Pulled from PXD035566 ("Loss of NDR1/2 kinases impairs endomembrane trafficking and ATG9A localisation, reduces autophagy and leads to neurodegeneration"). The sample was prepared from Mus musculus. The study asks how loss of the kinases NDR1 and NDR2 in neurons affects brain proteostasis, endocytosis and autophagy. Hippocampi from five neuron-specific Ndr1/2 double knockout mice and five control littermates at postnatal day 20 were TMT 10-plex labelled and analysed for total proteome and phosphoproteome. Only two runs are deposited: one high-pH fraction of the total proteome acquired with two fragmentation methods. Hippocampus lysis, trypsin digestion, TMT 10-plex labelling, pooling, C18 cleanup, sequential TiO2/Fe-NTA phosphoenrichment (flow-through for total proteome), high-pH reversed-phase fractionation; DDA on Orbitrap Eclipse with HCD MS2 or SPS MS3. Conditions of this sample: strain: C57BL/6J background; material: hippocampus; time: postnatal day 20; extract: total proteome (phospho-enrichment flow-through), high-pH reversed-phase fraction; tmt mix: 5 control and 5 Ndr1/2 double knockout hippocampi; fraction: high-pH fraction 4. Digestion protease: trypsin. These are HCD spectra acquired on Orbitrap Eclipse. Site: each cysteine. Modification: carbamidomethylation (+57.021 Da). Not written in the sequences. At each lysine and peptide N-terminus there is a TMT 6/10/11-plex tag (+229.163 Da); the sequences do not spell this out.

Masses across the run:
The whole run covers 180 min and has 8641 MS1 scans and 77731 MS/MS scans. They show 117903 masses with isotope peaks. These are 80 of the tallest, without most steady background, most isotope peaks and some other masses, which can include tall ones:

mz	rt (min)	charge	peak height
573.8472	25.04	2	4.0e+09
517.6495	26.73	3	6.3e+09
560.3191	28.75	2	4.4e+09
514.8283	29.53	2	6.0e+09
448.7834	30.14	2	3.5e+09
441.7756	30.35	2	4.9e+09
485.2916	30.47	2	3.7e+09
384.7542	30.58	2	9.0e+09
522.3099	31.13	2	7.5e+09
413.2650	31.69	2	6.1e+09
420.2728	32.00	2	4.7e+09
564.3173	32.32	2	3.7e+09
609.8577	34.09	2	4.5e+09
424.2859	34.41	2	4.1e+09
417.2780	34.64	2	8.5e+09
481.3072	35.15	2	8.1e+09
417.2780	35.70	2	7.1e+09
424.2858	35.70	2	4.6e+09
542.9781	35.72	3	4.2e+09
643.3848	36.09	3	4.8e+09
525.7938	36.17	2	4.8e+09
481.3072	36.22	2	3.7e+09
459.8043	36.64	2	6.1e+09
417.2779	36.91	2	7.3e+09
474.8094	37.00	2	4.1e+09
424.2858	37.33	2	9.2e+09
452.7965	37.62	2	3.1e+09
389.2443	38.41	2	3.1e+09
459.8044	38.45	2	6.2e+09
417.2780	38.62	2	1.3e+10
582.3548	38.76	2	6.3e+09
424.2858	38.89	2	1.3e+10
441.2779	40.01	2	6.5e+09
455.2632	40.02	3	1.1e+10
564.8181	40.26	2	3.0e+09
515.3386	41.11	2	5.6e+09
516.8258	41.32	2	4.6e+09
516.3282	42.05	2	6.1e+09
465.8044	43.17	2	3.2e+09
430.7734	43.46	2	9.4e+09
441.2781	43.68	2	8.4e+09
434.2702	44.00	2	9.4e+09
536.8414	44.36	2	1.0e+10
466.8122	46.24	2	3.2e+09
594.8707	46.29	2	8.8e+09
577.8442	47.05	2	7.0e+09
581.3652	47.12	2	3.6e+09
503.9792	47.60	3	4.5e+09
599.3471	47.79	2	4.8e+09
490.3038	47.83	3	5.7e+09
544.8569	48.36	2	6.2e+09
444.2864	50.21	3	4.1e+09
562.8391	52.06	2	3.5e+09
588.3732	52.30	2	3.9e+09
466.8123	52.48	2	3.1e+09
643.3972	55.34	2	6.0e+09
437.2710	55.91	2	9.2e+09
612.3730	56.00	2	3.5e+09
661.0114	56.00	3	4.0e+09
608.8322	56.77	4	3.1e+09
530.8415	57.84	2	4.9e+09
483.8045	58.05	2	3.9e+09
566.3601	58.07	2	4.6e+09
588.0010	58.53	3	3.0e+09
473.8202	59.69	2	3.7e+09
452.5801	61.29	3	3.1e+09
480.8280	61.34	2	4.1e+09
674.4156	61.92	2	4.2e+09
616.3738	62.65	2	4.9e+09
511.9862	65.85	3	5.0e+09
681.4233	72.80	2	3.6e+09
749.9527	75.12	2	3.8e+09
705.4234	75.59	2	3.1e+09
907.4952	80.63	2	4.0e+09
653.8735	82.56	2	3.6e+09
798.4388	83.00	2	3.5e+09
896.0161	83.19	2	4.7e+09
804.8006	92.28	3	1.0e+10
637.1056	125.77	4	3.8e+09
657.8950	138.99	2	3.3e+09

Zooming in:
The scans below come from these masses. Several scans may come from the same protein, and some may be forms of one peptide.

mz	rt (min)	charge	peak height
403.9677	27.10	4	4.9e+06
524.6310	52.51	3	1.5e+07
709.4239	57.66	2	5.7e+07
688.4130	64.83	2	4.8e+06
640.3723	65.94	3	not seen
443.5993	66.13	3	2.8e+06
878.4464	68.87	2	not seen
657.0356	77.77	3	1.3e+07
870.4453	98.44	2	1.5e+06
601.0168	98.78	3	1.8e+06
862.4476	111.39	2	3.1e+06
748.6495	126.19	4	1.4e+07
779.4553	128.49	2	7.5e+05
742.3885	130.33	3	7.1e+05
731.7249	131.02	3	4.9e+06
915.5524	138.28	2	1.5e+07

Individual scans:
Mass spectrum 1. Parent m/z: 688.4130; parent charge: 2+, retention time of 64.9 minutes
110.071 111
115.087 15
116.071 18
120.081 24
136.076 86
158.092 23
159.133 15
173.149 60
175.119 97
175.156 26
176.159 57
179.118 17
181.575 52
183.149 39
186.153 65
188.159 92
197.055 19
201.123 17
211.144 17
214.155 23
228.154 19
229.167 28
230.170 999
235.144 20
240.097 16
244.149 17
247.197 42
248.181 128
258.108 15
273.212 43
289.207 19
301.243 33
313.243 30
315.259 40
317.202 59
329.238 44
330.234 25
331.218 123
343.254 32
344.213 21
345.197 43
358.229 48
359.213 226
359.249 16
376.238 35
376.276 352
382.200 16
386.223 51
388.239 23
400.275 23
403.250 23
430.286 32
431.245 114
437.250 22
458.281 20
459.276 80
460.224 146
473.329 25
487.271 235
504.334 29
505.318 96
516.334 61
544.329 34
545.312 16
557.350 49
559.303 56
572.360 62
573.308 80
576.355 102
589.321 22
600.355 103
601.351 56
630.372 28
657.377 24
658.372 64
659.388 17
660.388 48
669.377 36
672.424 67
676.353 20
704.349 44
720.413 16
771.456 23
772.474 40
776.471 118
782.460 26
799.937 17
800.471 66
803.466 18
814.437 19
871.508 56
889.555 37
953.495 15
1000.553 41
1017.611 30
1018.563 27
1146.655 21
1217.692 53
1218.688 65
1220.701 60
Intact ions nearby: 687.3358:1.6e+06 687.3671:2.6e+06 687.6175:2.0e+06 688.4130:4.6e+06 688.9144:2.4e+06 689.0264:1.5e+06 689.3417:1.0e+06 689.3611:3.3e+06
First choice: EQISLAEK
Assignment confidence: high
Ion assignments: {"cleaved tag": 230.170, "a1": 331.218, "b1": 359.213, "y1-NH3": 359.249, "y1": 376.276, "a2": 459.276, "b2": 487.271, "y2": 505.318, "a3": 572.360, "y3": 576.355, "b3": 600.355, "b4-H2O": 669.377, "a5": 772.474, "y5": 776.471, "b5-H2O": 782.460, "b5": 800.471, "b6": 871.508, "y6": 889.555, "b7": 1000.553, "y7": 1017.611}

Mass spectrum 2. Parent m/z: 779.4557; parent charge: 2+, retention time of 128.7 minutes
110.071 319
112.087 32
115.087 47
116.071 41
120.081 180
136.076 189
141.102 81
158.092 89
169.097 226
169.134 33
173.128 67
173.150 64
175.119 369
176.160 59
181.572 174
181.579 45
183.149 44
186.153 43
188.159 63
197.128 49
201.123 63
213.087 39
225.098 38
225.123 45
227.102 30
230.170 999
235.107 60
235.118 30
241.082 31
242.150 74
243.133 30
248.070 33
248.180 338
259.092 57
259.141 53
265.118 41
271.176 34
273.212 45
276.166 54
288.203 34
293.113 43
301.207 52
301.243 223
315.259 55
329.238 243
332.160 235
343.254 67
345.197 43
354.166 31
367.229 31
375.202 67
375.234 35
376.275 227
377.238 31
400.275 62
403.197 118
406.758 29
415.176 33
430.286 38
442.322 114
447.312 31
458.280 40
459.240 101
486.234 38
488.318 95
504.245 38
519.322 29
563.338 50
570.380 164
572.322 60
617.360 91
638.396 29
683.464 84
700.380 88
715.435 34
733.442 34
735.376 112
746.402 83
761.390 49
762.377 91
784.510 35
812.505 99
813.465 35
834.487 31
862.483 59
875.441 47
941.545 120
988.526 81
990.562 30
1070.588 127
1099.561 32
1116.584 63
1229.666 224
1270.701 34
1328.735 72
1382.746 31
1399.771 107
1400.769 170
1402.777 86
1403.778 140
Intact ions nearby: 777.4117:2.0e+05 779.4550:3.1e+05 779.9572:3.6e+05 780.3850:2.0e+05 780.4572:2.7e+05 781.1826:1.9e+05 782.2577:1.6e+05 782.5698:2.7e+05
First choice: VLQLEEELSLR
Assignment confidence: high
Ion assignments: {"Imm-R-NH3": 112.087, "y1-NH3": 158.092, "y1": 175.119, "cleaved tag": 230.170, "y2-NH3": 271.176, "y2": 288.203, "a1": 301.243, "b1": 329.238, "y3": 375.234, "b2": 442.322, "y4": 488.318, "b3": 570.380, "y5": 617.360, "b4": 683.464, "y6": 746.402, "a5": 784.510, "b5": 812.505, "y7": 875.441, "b6": 941.545, "y8": 988.526, "b7": 1070.588, "y9-NH3": 1099.561, "y9": 1116.584, "y10": 1229.666, "b9": 1270.701}

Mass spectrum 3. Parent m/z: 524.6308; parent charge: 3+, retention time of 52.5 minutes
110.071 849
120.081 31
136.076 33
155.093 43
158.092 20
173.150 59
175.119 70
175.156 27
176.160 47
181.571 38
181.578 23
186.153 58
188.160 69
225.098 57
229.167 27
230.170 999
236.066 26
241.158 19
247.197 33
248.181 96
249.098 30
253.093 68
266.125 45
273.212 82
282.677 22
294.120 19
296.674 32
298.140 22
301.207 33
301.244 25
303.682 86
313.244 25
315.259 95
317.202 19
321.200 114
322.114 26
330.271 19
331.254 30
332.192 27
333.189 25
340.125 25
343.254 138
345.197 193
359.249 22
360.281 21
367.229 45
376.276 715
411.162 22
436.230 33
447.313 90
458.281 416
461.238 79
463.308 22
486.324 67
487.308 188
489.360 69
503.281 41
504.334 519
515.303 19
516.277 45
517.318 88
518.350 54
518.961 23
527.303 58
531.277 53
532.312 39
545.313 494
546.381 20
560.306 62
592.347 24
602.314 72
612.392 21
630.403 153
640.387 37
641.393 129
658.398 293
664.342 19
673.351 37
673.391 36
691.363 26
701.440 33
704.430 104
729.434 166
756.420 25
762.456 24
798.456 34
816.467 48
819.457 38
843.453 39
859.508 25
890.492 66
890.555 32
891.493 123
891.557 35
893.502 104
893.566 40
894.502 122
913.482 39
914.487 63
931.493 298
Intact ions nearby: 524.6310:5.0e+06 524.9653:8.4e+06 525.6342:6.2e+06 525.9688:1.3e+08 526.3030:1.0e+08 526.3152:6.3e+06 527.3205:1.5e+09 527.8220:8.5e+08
First choice: LDSLASDHQK
Assignment confidence: high
Ion assignments: {"Imm-H": 110.071, "internal-DH-CO": 225.098, "cleaved tag": 230.170, "internal-DH": 253.093, "internal-HQ": 266.125, "a1": 315.259, "y3²⁺": 321.200, "internal-SDH-H2O": 322.114, "internal-SDH": 340.125, "b1": 343.254, "y1-NH3": 359.249, "y1": 376.276, "internal-ASDH": 411.162, "b2": 458.281, "y2-H2O": 486.324, "y2-NH3": 487.308, "y2": 504.334, "a3": 517.318, "p-NH3³⁺": 518.961, "b3-H2O": 527.303, "b3": 545.313, "a4": 630.403, "b4-H2O": 640.387, "y3": 641.393, "b4": 658.398, "a5": 701.440, "b5": 729.434, "y4": 756.420, "b6-H2O": 798.456, "b6": 816.467, "y5": 843.453, "b7-H2O": 913.482, "y6": 914.487, "b7": 931.493}

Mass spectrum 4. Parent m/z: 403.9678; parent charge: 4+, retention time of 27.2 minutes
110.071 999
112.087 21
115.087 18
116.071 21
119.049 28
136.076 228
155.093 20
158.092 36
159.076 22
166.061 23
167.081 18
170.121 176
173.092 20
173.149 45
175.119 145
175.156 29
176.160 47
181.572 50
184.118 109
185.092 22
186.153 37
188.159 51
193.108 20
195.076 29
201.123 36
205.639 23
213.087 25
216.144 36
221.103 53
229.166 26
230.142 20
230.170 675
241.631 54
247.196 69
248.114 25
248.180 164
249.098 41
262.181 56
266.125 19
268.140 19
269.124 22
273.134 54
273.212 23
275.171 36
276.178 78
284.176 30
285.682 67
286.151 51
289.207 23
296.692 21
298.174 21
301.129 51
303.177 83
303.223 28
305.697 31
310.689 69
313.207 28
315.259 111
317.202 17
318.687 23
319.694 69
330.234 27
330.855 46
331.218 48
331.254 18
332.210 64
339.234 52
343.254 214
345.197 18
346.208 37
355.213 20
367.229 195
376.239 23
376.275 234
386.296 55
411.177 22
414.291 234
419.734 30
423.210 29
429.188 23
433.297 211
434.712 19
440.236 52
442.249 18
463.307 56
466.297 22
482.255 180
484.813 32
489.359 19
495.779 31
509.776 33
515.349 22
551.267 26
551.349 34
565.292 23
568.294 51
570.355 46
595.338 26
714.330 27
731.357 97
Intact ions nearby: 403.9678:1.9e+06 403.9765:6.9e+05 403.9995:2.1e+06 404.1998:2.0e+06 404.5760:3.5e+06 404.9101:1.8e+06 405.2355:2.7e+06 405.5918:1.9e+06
First choice: HDLETAM(+15.99)HGK
Assignment confidence: high
Ion assignments: {"Imm-H": 110.071, "b1²⁺": 184.118, "cleaved tag": 230.170, "b2²⁺": 241.631, "y3²⁺": 285.682, "b3²⁺": 298.174, "a1": 339.234, "b1": 367.229, "y1": 376.275, "y2": 433.297, "b2": 482.255, "y3": 570.355, "b3": 595.338}

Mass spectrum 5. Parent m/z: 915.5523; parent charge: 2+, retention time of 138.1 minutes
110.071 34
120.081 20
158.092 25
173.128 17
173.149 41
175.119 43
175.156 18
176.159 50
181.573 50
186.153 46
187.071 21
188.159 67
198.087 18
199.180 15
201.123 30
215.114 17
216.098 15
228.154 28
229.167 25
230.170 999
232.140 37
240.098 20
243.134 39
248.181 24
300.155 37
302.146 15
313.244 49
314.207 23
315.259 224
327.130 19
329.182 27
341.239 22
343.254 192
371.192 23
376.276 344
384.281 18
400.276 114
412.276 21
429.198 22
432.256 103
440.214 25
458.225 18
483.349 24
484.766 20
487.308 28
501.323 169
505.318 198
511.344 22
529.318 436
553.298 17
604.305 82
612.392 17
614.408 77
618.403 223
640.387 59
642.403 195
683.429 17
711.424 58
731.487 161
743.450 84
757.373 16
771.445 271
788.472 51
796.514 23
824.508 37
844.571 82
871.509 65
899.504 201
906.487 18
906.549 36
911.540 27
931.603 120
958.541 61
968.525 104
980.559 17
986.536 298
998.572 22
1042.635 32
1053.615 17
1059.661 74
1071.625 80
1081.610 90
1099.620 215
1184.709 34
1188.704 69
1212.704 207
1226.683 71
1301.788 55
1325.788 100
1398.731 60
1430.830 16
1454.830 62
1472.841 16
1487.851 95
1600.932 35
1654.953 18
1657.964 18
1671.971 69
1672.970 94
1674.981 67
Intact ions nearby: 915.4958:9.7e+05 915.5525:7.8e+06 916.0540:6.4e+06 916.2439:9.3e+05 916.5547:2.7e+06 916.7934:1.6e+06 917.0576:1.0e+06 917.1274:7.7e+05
First choice: IGELEQSLLLEK
Assignment confidence: high
Ion assignments: {"internal-SL-CO": 173.128, "internal-GE": 187.071, "internal-QS-H2O": 198.087, "internal-SL": 201.123, "internal-QS": 216.098, "cleaved tag": 230.170, "internal-EL": 243.134, "internal-GEL": 300.155, "internal-SLL": 314.207, "a1": 315.259, "internal-QSL": 329.182, "b1": 343.254, "internal-LEQ": 371.192, "y1": 376.276, "b2": 400.276, "internal-GELE": 429.198, "internal-LEQS": 458.225, "y2-H2O": 487.308, "a3": 501.323, "y2": 505.318, "b3": 529.318, "a4": 614.408, "y3": 618.403, "b4": 642.403, "y4": 731.487, "a5": 743.450, "b5": 771.445, "y5": 844.571, "a6": 871.509, "b6": 899.504, "p-H2O²⁺": 906.549, "y6": 931.603, "a7": 958.541, "b7-H2O": 968.525, "b7": 986.536, "y7-NH3": 1042.635, "y7": 1059.661, "a8": 1071.625, "b8-H2O": 1081.610, "b8": 1099.620, "a9": 1184.709, "y8": 1188.704, "b9": 1212.704, "y9": 1301.788, "b10": 1325.788, "y10": 1430.830, "b11": 1454.830, "y11": 1487.851}

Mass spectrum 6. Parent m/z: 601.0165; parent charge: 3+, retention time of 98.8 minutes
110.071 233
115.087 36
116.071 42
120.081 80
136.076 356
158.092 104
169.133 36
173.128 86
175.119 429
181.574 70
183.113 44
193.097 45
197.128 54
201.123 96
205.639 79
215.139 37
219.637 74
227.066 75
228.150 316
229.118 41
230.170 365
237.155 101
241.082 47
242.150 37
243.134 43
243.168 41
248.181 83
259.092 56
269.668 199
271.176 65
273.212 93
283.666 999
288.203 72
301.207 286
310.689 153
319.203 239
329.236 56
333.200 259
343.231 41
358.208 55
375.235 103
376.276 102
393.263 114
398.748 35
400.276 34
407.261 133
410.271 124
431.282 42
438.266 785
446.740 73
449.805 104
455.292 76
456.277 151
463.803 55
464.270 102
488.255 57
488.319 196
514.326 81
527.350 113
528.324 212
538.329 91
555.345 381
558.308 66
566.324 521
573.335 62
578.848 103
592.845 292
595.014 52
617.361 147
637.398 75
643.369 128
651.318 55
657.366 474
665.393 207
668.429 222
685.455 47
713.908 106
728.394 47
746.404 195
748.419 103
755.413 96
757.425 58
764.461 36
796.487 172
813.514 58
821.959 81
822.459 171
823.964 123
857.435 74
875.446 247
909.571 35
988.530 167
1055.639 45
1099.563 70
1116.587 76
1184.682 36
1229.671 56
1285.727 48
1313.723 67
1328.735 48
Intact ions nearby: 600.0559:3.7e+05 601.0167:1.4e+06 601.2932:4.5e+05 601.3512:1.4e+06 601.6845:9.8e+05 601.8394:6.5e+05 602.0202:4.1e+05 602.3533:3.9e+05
Against scan 2, the neutral mass is about 243.13 Da heavier. Shared peaks include that scan's y3, y4, y5, y6, y7, y8, y9 and y10. Moved by the same mass: scan 2's b2 to 685.455 (b4 here), b3 to 813.514 (b5 here), b5 to 1055.639 (b7 here), b6 to 1184.682 (b8 here), b7 to 1313.723 (b9 here).
First choice: SRVLQLEEELSLR
Assignment confidence: high
Ion assignments: {"y1-NH3": 158.092, "internal-LS-CO": 173.128, "y1": 175.119, "internal-LS-H2O": 183.113, "internal-LS": 201.123, "internal-LE-CO": 215.139, "b2-H2O²⁺": 228.150, "cleaved tag": 230.170, "b2²⁺": 237.155, "internal-EE-H2O": 241.082, "internal-LQ": 242.150, "internal-LE": 243.134, "internal-EE": 259.092, "y2-NH3": 271.176, "y2": 288.203, "b4²⁺": 343.231, "y3-NH3": 358.208, "y3": 375.235, "b5-NH3²⁺": 398.748, "b5²⁺": 407.261, "b2-H2O": 455.292, "b2-NH3": 456.277, "b6²⁺": 463.803, "y4": 488.319, "b7²⁺": 528.324, "b3-NH3": 555.345, "b8²⁺": 592.845, "p-H2O³⁺": 595.014, "y5": 617.361, "b9²⁺": 657.366, "b4-NH3": 668.429, "b4": 685.455, "b10²⁺": 713.908, "y6-H2O": 728.394, "y6": 746.404, "b11-H2O²⁺": 748.419, "b11²⁺": 757.425, "b5-NH3": 796.487, "b5": 813.514, "y7-H2O": 857.435, "y7": 875.446, "b6-NH3": 909.571, "y8": 988.530, "b7": 1055.639, "y9-NH3": 1099.563, "y9": 1116.587, "b8": 1184.682, "y10": 1229.671, "a9": 1285.727, "b9": 1313.723, "y11": 1328.735}

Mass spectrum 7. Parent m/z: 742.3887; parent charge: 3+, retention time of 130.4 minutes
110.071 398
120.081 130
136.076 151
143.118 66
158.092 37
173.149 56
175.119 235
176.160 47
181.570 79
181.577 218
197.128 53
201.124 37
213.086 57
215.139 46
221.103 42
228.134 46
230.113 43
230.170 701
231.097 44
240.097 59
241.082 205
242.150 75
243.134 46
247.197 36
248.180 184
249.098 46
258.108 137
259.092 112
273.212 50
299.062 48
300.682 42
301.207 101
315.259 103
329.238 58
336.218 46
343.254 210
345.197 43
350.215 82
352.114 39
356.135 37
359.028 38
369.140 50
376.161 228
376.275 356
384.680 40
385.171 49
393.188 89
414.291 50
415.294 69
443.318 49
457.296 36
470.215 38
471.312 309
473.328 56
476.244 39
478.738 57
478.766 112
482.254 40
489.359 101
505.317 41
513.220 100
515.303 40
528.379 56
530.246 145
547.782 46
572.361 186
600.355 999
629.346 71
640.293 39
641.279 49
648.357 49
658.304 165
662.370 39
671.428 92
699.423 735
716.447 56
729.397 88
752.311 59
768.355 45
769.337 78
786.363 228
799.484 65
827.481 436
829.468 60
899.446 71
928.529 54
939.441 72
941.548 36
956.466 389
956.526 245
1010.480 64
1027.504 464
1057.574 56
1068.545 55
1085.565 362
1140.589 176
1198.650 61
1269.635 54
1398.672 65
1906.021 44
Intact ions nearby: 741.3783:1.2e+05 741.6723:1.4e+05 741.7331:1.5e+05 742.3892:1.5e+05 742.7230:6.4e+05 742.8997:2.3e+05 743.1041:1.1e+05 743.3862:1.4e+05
First choice: LQEVQEELAGLQQHW(+31.99)R
Assignment confidence: fairly high
Ion assignments: {"Imm-H": 110.071, "y1-NH3": 158.092, "y1": 175.119, "internal-EL-CO": 215.139, "internal-VQ": 228.134, "internal-QE-CO": 230.113, "cleaved tag": 230.170, "internal-EE-CO": 231.097, "internal-QE-H2O": 240.097, "internal-EE-H2O": 241.082, "internal-LQ": 242.150, "internal-EL": 243.134, "internal-QE": 258.108, "internal-EE": 259.092, "a1": 315.259, "b1": 343.254, "internal-HW(+31.99)": 356.135, "y2-NH3": 376.161, "y5-NH3²⁺": 385.171, "y2": 393.188, "a2": 443.318, "b2": 471.312, "y7²⁺": 478.738, "y3-NH3": 513.220, "y3": 530.246, "a3": 572.361, "b3": 600.355, "y4-H2O": 640.293, "y4-NH3": 641.279, "y4": 658.304, "a4": 671.428, "b4": 699.423, "y5-NH3": 769.337, "y5": 786.363, "a5": 799.484, "b5": 827.481, "y6": 899.446, "a6": 928.529, "y7-NH3": 939.441, "y7": 956.466, "b6": 956.526, "y8-NH3": 1010.480, "y8": 1027.504, "a7": 1057.574, "b7-NH3": 1068.545, "b7": 1085.565, "y9": 1140.589, "b8": 1198.650, "y10": 1269.635, "y11": 1398.672}

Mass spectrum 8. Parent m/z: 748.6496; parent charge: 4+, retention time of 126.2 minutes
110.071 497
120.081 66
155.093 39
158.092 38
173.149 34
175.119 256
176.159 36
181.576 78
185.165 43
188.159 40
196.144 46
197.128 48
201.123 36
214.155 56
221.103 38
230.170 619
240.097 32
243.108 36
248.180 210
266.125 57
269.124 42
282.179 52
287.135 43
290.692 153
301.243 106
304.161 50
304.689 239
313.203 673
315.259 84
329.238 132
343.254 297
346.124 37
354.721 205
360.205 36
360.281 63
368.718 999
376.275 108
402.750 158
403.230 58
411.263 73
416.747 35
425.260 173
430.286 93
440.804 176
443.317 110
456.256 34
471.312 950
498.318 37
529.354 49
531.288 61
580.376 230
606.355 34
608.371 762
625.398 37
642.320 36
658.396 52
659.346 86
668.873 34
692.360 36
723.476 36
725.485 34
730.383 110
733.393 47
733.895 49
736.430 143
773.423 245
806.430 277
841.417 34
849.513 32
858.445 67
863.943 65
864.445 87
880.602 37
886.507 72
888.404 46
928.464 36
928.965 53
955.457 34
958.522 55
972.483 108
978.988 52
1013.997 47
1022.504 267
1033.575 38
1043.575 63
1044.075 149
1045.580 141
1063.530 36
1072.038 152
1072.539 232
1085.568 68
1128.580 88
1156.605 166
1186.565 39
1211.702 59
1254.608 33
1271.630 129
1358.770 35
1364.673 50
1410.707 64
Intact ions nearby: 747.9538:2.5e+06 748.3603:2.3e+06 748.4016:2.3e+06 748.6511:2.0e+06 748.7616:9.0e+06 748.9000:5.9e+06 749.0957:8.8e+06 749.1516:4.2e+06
First choice: LQHQLVSTEDALRDALNQAQQVER
Assignment confidence: high
Ion assignments: {"Imm-H": 110.071, "y1-NH3": 158.092, "y1": 175.119, "cleaved tag": 230.170, "internal-NQ": 243.108, "internal-QH": 266.125, "y2-NH3": 287.135, "y2": 304.161, "b3²⁺": 304.689, "a1": 315.259, "b1": 343.254, "internal-TED": 346.124, "b4-NH3²⁺": 360.205, "b4²⁺": 368.718, "y3": 403.230, "b5-NH3²⁺": 416.747, "b5²⁺": 425.260, "a2": 443.317, "internal-DALR": 456.256, "b2": 471.312, "y4": 531.288, "a3": 580.376, "b3": 608.371, "y5-NH3": 642.320, "y5": 659.346, "y6": 730.383, "b4": 736.430, "y14²⁺": 806.430, "y7-NH3": 841.417, "b5": 849.513, "y7": 858.445, "y15²⁺": 863.943, "y15²⁺+i": 864.445, "y16²⁺": 928.464, "y16²⁺+i": 928.965, "y8-NH3": 955.457, "y8": 972.483, "y17²⁺": 978.988, "y18-NH3²⁺": 1013.997, "y18²⁺": 1022.504, "y19-NH3²⁺": 1063.530, "y19²⁺": 1072.038, "y19²⁺+i": 1072.539, "y9": 1085.568, "y20²⁺": 1128.580, "y10": 1156.605, "y11-NH3": 1254.608, "y11": 1271.630, "y12-NH3": 1410.707}

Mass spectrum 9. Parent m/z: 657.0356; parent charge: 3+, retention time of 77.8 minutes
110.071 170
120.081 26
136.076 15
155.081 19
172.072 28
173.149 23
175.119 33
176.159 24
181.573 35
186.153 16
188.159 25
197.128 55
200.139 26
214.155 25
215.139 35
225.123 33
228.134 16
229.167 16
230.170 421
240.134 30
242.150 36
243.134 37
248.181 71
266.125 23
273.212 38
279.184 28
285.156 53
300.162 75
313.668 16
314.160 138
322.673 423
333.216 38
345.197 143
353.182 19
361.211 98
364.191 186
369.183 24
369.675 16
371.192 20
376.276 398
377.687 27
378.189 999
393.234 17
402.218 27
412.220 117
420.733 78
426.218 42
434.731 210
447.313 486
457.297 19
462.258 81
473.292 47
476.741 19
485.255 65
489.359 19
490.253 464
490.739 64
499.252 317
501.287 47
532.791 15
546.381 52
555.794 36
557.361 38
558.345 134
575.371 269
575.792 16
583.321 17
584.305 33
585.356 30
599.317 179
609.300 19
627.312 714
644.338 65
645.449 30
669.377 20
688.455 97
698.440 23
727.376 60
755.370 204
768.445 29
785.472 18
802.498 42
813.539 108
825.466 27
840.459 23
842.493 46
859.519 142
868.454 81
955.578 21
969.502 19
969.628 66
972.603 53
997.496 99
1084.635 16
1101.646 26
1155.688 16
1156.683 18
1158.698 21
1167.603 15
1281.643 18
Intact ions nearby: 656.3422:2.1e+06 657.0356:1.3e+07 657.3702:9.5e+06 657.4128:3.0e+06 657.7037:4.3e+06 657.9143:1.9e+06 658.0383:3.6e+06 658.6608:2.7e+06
First choice: MEHQLELGNLQAK
Assignment confidence: high
Ion assignments: {"Imm-H": 110.071, "internal-GN": 172.072, "internal-NL-CO": 200.139, "internal-QL-CO": 214.155, "internal-LE-CO": 215.139, "internal-LE-H2O": 225.123, "internal-NL": 228.134, "cleaved tag": 230.170, "internal-QL": 242.150, "internal-LE": 243.134, "internal-HQ": 266.125, "internal-LGN": 285.156, "b3²⁺": 314.160, "a1": 333.216, "internal-QLE-H2O": 353.182, "b1": 361.211, "b4-H2O²⁺": 369.183, "b4-NH3²⁺": 369.675, "internal-QLE": 371.192, "y1": 376.276, "b4²⁺": 378.189, "b5-NH3²⁺": 426.218, "b5²⁺": 434.731, "y2": 447.313, "a2": 462.258, "b2": 490.253, "b6-NH3²⁺": 490.739, "b6²⁺": 499.252, "b7²⁺": 555.794, "y3-H2O": 557.361, "y3-NH3": 558.345, "y3": 575.371, "b8-NH3²⁺": 575.792, "b8²⁺": 584.305, "a3": 599.317, "b3-H2O": 609.300, "b3": 627.312, "y4": 688.455, "a4": 727.376, "b4": 755.370, "y5-NH3": 785.472, "y5": 802.498, "a5": 840.459, "y6-NH3": 842.493, "y6": 859.519, "b5": 868.454, "y7-NH3": 955.578, "a6": 969.502, "y7": 972.603, "b6": 997.496, "y8": 1101.646, "b8": 1167.603, "b9": 1281.643}

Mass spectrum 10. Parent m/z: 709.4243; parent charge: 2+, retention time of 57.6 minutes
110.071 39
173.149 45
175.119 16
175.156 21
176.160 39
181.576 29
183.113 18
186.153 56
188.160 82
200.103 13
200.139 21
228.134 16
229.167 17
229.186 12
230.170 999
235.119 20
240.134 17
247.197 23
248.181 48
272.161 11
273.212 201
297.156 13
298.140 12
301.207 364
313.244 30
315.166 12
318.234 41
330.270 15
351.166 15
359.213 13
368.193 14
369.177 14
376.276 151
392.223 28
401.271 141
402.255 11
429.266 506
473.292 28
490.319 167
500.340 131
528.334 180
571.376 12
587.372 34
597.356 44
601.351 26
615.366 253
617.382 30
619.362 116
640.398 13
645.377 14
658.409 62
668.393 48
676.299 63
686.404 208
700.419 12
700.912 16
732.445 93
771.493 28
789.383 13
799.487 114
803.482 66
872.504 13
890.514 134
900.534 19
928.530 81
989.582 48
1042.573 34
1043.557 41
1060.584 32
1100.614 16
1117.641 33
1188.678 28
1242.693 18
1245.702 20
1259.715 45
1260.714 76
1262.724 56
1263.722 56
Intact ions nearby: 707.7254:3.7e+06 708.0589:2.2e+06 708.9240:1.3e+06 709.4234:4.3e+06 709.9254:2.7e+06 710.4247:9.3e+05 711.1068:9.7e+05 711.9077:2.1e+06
First choice: AQVSALENK
Assignment confidence: high
Ion assignments: {"internal-QV-CO": 200.139, "internal-QV": 228.134, "cleaved tag": 230.170, "internal-SAL": 272.161, "a1": 273.212, "internal-QVS-H2O": 297.156, "b1": 301.207, "internal-QVS": 315.166, "y1": 376.276, "a2": 401.271, "b2": 429.266, "y2-NH3": 473.292, "y2": 490.319, "a3": 500.340, "b3": 528.334, "a4": 587.372, "b4-H2O": 597.356, "y3-H2O": 601.351, "b4": 615.366, "y3": 619.362, "a5": 658.409, "b5-H2O": 668.393, "b5": 686.404, "p-H2O²⁺": 700.419, "p-NH3²⁺": 700.912, "y4": 732.445, "a6": 771.493, "b6": 799.487, "y5": 803.482, "y6-H2O": 872.504, "y6": 890.514, "a7": 900.534, "b7": 928.530, "y7": 989.582, "b8": 1042.573, "y8-NH3": 1100.614, "y8": 1117.641}

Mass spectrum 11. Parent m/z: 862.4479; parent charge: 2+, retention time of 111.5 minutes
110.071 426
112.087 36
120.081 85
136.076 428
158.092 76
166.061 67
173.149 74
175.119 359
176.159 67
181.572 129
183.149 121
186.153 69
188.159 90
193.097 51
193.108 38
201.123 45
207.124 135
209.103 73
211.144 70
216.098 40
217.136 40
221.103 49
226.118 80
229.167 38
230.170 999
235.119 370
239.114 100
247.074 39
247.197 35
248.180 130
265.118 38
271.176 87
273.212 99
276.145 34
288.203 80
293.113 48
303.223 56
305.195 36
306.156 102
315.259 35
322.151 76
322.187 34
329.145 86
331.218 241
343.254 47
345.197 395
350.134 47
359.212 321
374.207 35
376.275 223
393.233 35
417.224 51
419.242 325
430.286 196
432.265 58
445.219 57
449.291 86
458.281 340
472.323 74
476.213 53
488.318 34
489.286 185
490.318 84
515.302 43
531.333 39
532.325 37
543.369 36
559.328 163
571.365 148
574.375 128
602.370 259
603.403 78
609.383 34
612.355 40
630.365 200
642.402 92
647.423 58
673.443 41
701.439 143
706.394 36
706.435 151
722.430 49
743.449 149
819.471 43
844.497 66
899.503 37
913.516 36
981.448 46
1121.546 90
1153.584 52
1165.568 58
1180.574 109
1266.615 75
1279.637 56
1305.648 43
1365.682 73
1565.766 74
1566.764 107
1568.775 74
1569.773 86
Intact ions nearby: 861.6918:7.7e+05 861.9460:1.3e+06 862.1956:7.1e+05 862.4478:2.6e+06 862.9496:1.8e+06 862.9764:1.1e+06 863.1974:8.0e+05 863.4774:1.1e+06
First choice: EVTALTSQMDMLR
Assignment confidence: high
Ion assignments: {"Imm-R-NH3": 112.087, "y1-NH3": 158.092, "y1": 175.119, "cleaved tag": 230.170, "y2-NH3": 271.176, "y2": 288.203, "a1": 331.218, "b1": 359.212, "y3": 419.242, "a2": 430.286, "b2": 458.281, "a3": 531.333, "b3": 559.328, "a4": 602.370, "b4-H2O": 612.355, "b4": 630.365, "b5": 743.449, "b6": 844.497, "b7-H2O": 913.516, "y8": 981.448, "y10": 1165.568, "y11": 1266.615, "b10": 1305.648, "y12": 1365.682}
Likely co-fragmented peptide: DIIACGFDINK [z=2] - y1 376.275, y2 490.318, b3 571.365, y3 603.403, b4 642.402, b8 1121.546, y8 1153.584

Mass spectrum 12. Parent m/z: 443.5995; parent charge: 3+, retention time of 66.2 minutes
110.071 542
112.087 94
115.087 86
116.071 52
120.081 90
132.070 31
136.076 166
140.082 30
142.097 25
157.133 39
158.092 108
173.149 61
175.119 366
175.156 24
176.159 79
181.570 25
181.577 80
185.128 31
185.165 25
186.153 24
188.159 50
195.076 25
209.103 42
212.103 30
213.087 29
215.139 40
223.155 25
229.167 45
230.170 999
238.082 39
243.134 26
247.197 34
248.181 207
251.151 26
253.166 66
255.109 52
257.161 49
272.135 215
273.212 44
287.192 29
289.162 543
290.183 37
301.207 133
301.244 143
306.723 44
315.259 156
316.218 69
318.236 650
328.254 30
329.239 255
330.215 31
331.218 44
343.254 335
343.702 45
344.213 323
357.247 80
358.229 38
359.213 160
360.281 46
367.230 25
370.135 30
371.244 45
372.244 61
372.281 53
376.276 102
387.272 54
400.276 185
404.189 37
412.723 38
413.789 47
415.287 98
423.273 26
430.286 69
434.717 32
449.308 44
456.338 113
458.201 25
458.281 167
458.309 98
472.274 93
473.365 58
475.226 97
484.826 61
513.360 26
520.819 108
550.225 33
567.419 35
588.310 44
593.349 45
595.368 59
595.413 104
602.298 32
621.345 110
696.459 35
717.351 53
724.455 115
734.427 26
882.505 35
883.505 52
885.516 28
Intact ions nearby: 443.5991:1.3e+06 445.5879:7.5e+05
First choice: LLRELADNR
Assignment confidence: high
Ion assignments: {"Imm-R-NH3": 112.087, "y1-NH3": 158.092, "y1": 175.119, "cleaved tag": 230.170, "y2-NH3": 272.135, "y2": 289.162, "b3²⁺": 306.723, "a1": 315.259, "b1": 343.254, "b4²⁺": 371.244, "y3": 404.189, "b2": 456.338, "y4-NH3": 458.201, "y4": 475.226, "b7²⁺": 520.819, "y5": 588.310, "b3-NH3": 595.413, "y6": 717.351, "b4-NH3": 724.455}

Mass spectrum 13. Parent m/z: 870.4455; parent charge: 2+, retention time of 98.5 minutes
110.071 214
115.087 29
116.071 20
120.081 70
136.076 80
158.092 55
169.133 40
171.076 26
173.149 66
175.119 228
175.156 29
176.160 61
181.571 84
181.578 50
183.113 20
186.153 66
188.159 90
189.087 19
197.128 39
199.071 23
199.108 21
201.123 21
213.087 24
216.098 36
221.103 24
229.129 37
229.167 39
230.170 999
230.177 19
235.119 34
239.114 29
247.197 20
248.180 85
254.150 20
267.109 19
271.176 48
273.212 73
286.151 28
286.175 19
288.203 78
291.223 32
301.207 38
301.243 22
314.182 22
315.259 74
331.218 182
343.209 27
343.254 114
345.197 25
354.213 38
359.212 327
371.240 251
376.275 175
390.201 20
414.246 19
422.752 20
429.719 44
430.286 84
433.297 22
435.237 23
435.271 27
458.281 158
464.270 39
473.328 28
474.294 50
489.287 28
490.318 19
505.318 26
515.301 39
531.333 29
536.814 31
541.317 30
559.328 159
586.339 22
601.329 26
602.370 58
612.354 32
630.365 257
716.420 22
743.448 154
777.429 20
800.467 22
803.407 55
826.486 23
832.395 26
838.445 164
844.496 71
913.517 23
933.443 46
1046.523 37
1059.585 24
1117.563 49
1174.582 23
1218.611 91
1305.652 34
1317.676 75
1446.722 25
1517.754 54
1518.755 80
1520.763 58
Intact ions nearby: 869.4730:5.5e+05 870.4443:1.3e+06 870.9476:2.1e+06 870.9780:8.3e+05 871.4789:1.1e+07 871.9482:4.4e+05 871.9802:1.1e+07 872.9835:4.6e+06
Compared with scan 11, the neutral mass is about 16.00 Da heavier. Shared peaks include scan 11's b2, b3, b4, b5, b6, b10, y1 and y2. Shifted by that mass: that scan's y3 to 435.237.
First choice: EVTALTSQMDM(+15.99)LR
Assignment confidence: fairly high
Ion assignments: {"y1-NH3": 158.092, "y1": 175.119, "cleaved tag": 230.170, "y2-NH3": 271.176, "internal-TAL": 286.175, "y2": 288.203, "a1": 331.218, "b1": 359.212, "y3-CH4SO": 371.240, "a2": 430.286, "y3": 435.237, "b2": 458.281, "a3": 531.333, "b3-H2O": 541.317, "b3": 559.328, "a4": 602.370, "b4-H2O": 612.354, "b4": 630.365, "b5": 743.448, "b6-H2O": 826.486, "y7-CH4SO": 832.395, "p-CH4SO²⁺": 838.445, "b6": 844.496, "b7-H2O": 913.517, "y8-CH4SO": 933.443, "y9-CH4SO": 1046.523, "b8": 1059.585, "y10-CH4SO": 1117.563, "y11-CH4SO": 1218.611, "b10": 1305.652, "y12-CH4SO": 1317.676}

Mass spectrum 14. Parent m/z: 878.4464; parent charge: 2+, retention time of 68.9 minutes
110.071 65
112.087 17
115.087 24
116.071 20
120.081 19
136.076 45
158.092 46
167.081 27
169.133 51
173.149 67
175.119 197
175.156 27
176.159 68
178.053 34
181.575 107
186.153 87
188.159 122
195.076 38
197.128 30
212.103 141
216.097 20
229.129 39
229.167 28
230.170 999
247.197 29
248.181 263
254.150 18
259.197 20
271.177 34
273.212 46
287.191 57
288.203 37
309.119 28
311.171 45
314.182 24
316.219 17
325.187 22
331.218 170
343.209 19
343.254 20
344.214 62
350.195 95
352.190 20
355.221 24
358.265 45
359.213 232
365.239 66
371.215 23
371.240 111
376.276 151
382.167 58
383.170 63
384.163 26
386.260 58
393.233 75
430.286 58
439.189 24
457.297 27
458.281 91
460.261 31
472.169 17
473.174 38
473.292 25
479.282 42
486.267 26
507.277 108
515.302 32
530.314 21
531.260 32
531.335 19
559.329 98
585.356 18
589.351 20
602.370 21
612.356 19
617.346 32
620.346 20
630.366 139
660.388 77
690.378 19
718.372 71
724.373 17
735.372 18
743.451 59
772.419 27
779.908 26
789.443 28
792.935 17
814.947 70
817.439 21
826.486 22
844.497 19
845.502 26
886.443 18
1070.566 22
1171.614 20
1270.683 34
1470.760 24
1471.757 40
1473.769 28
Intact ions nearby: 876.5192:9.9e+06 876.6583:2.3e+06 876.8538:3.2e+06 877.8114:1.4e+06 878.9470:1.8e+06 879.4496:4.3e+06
Compared with scan 13, this peptide measures about 16.00 Da heavier. Shared peaks include scan 13's b1, b2, b3, b4, b5, b6, y1 and y2.
First choice: EVTALTSQM(+15.99)DM(+15.99)LR
Assignment confidence: high
Ion assignments: {"Imm-R-NH3": 112.087, "y1-NH3": 158.092, "y1": 175.119, "cleaved tag": 230.170, "y2-NH3": 271.177, "y2": 288.203, "a1": 331.218, "b1": 359.213, "y3-CH4SO": 371.240, "a2": 430.286, "b2": 458.281, "y4-CH4SO": 486.267, "a3": 531.335, "b3": 559.329, "a4": 602.370, "b4-H2O": 612.356, "b4": 630.366, "b5": 743.451, "b6-H2O": 826.486, "b6": 844.497}

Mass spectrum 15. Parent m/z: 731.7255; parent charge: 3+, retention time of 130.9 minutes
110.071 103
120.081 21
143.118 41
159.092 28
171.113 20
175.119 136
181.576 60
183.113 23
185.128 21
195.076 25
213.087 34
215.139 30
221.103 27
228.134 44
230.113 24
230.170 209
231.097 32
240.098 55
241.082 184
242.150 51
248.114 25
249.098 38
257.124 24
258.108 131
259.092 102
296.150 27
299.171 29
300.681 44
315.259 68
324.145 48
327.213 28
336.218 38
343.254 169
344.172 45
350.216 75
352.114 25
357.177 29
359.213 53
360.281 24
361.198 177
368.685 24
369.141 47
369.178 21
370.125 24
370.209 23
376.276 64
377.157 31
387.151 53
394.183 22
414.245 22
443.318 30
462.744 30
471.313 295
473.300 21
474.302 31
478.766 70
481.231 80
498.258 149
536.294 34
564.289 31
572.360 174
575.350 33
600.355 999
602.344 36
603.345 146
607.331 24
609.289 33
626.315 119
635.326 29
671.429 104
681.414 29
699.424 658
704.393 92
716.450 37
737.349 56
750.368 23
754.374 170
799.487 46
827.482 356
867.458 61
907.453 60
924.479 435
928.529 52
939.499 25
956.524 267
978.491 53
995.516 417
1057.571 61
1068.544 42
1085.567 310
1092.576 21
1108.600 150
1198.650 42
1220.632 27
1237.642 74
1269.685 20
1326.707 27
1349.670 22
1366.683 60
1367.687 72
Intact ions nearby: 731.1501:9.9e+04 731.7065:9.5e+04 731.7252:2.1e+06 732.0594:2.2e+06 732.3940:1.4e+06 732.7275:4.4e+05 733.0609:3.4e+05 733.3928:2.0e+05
Against scan 7, the neutral mass is about 31.99 Da lighter. Recurring here: scan 7's b2, b3, b4, b5, b6, b7, b8 and y1. Moved by the same mass: scan 7's y2 to 361.198, y3 to 498.258, y4 to 626.315, y5 to 754.374, y6 to 867.458.
First choice: LQEVQEELAGLQQHWR
Assignment confidence: high
Ion assignments: {"Imm-H": 110.071, "internal-GL-CO": 143.118, "Imm-W": 159.092, "internal-GL": 171.113, "y1": 175.119, "internal-LA": 185.128, "internal-VQ": 228.134, "internal-QE-CO": 230.113, "cleaved tag": 230.170, "internal-EE-CO": 231.097, "internal-QE-H2O": 240.098, "internal-EE-H2O": 241.082, "internal-LQ": 242.150, "internal-QQ": 257.124, "internal-QE": 258.108, "internal-EE": 259.092, "internal-HW-CO": 296.150, "internal-GLQ": 299.171, "a1": 315.259, "internal-HW": 324.145, "b1": 343.254, "y2-NH3": 344.172, "internal-QEV": 357.177, "y2": 361.198, "internal-QEE-H2O": 369.141, "y5-NH3²⁺": 369.178, "internal-LQQ": 370.209, "internal-QEE": 387.151, "internal-QQH": 394.183, "a2": 443.318, "y7²⁺": 462.744, "b2": 471.313, "y3-NH3": 481.231, "y3": 498.258, "a3": 572.360, "b3": 600.355, "y4-NH3": 609.289, "y4": 626.315, "a4": 671.429, "b4-H2O": 681.414, "b4": 699.424, "y5-NH3": 737.349, "y5": 754.374, "a5": 799.487, "b5": 827.482, "y6": 867.458, "y7-NH3": 907.453, "y7": 924.479, "a6": 928.529, "b6-NH3": 939.499, "b6": 956.524, "y8-NH3": 978.491, "y8": 995.516, "a7": 1057.571, "b7-NH3": 1068.544, "b7": 1085.567, "y9": 1108.600, "b8": 1198.650, "y10": 1237.642, "b9": 1269.685, "b10": 1326.707, "y11-NH3": 1349.670, "y11": 1366.683, "y11+i": 1367.687}

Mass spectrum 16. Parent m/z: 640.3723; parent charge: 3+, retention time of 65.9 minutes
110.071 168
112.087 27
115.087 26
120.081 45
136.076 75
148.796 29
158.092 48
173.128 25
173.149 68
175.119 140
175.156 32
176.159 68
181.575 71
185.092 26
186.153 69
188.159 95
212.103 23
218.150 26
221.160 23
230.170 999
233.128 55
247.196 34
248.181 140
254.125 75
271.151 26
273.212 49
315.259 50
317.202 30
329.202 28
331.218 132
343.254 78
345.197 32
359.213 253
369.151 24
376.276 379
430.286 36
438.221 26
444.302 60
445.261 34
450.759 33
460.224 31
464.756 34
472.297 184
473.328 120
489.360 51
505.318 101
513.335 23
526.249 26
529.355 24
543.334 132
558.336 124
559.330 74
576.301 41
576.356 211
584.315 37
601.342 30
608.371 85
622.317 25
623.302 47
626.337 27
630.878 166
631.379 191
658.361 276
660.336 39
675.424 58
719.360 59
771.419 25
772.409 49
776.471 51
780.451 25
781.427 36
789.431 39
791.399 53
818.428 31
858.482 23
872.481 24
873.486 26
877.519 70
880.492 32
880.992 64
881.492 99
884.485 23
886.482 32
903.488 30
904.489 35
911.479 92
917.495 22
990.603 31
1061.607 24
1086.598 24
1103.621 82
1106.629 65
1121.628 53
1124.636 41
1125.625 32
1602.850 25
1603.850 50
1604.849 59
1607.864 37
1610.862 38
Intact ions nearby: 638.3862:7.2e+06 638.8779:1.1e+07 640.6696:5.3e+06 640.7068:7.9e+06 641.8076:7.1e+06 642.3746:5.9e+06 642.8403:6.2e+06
First choice: ELADNRLTTVAEK picked at isotope +1
Assignment confidence: high
Ion assignments: {"Imm-R-NH3": 112.087, "cleaved tag": 230.170, "a1": 331.218, "b1": 359.213, "y1": 376.276, "a2": 444.302, "b6²⁺": 464.756, "b2": 472.297, "y2": 505.318, "b3": 543.334, "y3-NH3": 559.330, "y3": 576.356, "y9²⁺": 630.878, "y9²⁺+i": 631.379, "b4": 658.361, "y4": 675.424, "b5": 772.409, "y5": 776.471, "y12²⁺": 780.451, "y6": 877.519, "b6-NH3": 911.479, "y7": 990.603, "b8-H2O": 1124.636}

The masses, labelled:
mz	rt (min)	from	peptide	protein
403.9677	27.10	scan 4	HDLETAM(+15.99)HGK	Clip2
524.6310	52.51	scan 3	LDSLASDHQK	Clip2
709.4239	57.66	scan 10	AQVSALENK	Clip2
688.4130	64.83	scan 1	EQISLAEK	Clip2
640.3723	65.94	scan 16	ELADNRLTTVAEK picked at isotope +1	Clip2
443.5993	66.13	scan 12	LLRELADNR	Clip2
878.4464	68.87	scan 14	EVTALTSQM(+15.99)DM(+15.99)LR	Clip2
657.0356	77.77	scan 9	MEHQLELGNLQAK	Clip2
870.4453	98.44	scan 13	EVTALTSQMDM(+15.99)LR	Clip2
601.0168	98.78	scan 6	SRVLQLEEELSLR	Clip2
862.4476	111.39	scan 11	EVTALTSQMDMLR	Clip2
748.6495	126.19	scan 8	LQHQLVSTEDALRDALNQAQQVER	Clip2
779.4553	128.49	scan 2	VLQLEEELSLR	Clip2
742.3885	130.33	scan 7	LQEVQEELAGLQQHW(+31.99)R	Clip2
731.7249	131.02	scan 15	LQEVQEELAGLQQHWR	Clip2
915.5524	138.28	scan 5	IGELEQSLLLEK	Clip2

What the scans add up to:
- Scans 1, 2, 3, 4, 5, 6, 7, 8, 9, 10, 11, 12, 13, 14, 15 and 16: 13 peptides of CAP-Gly domain-containing linker protein 2 (Clip2, Q9Z0H8). These scans cover residues 471-482, 488-516, 618-627, 659-681, 690-705, 755-762, 839-860 and 987-1010 of its 1047 residues.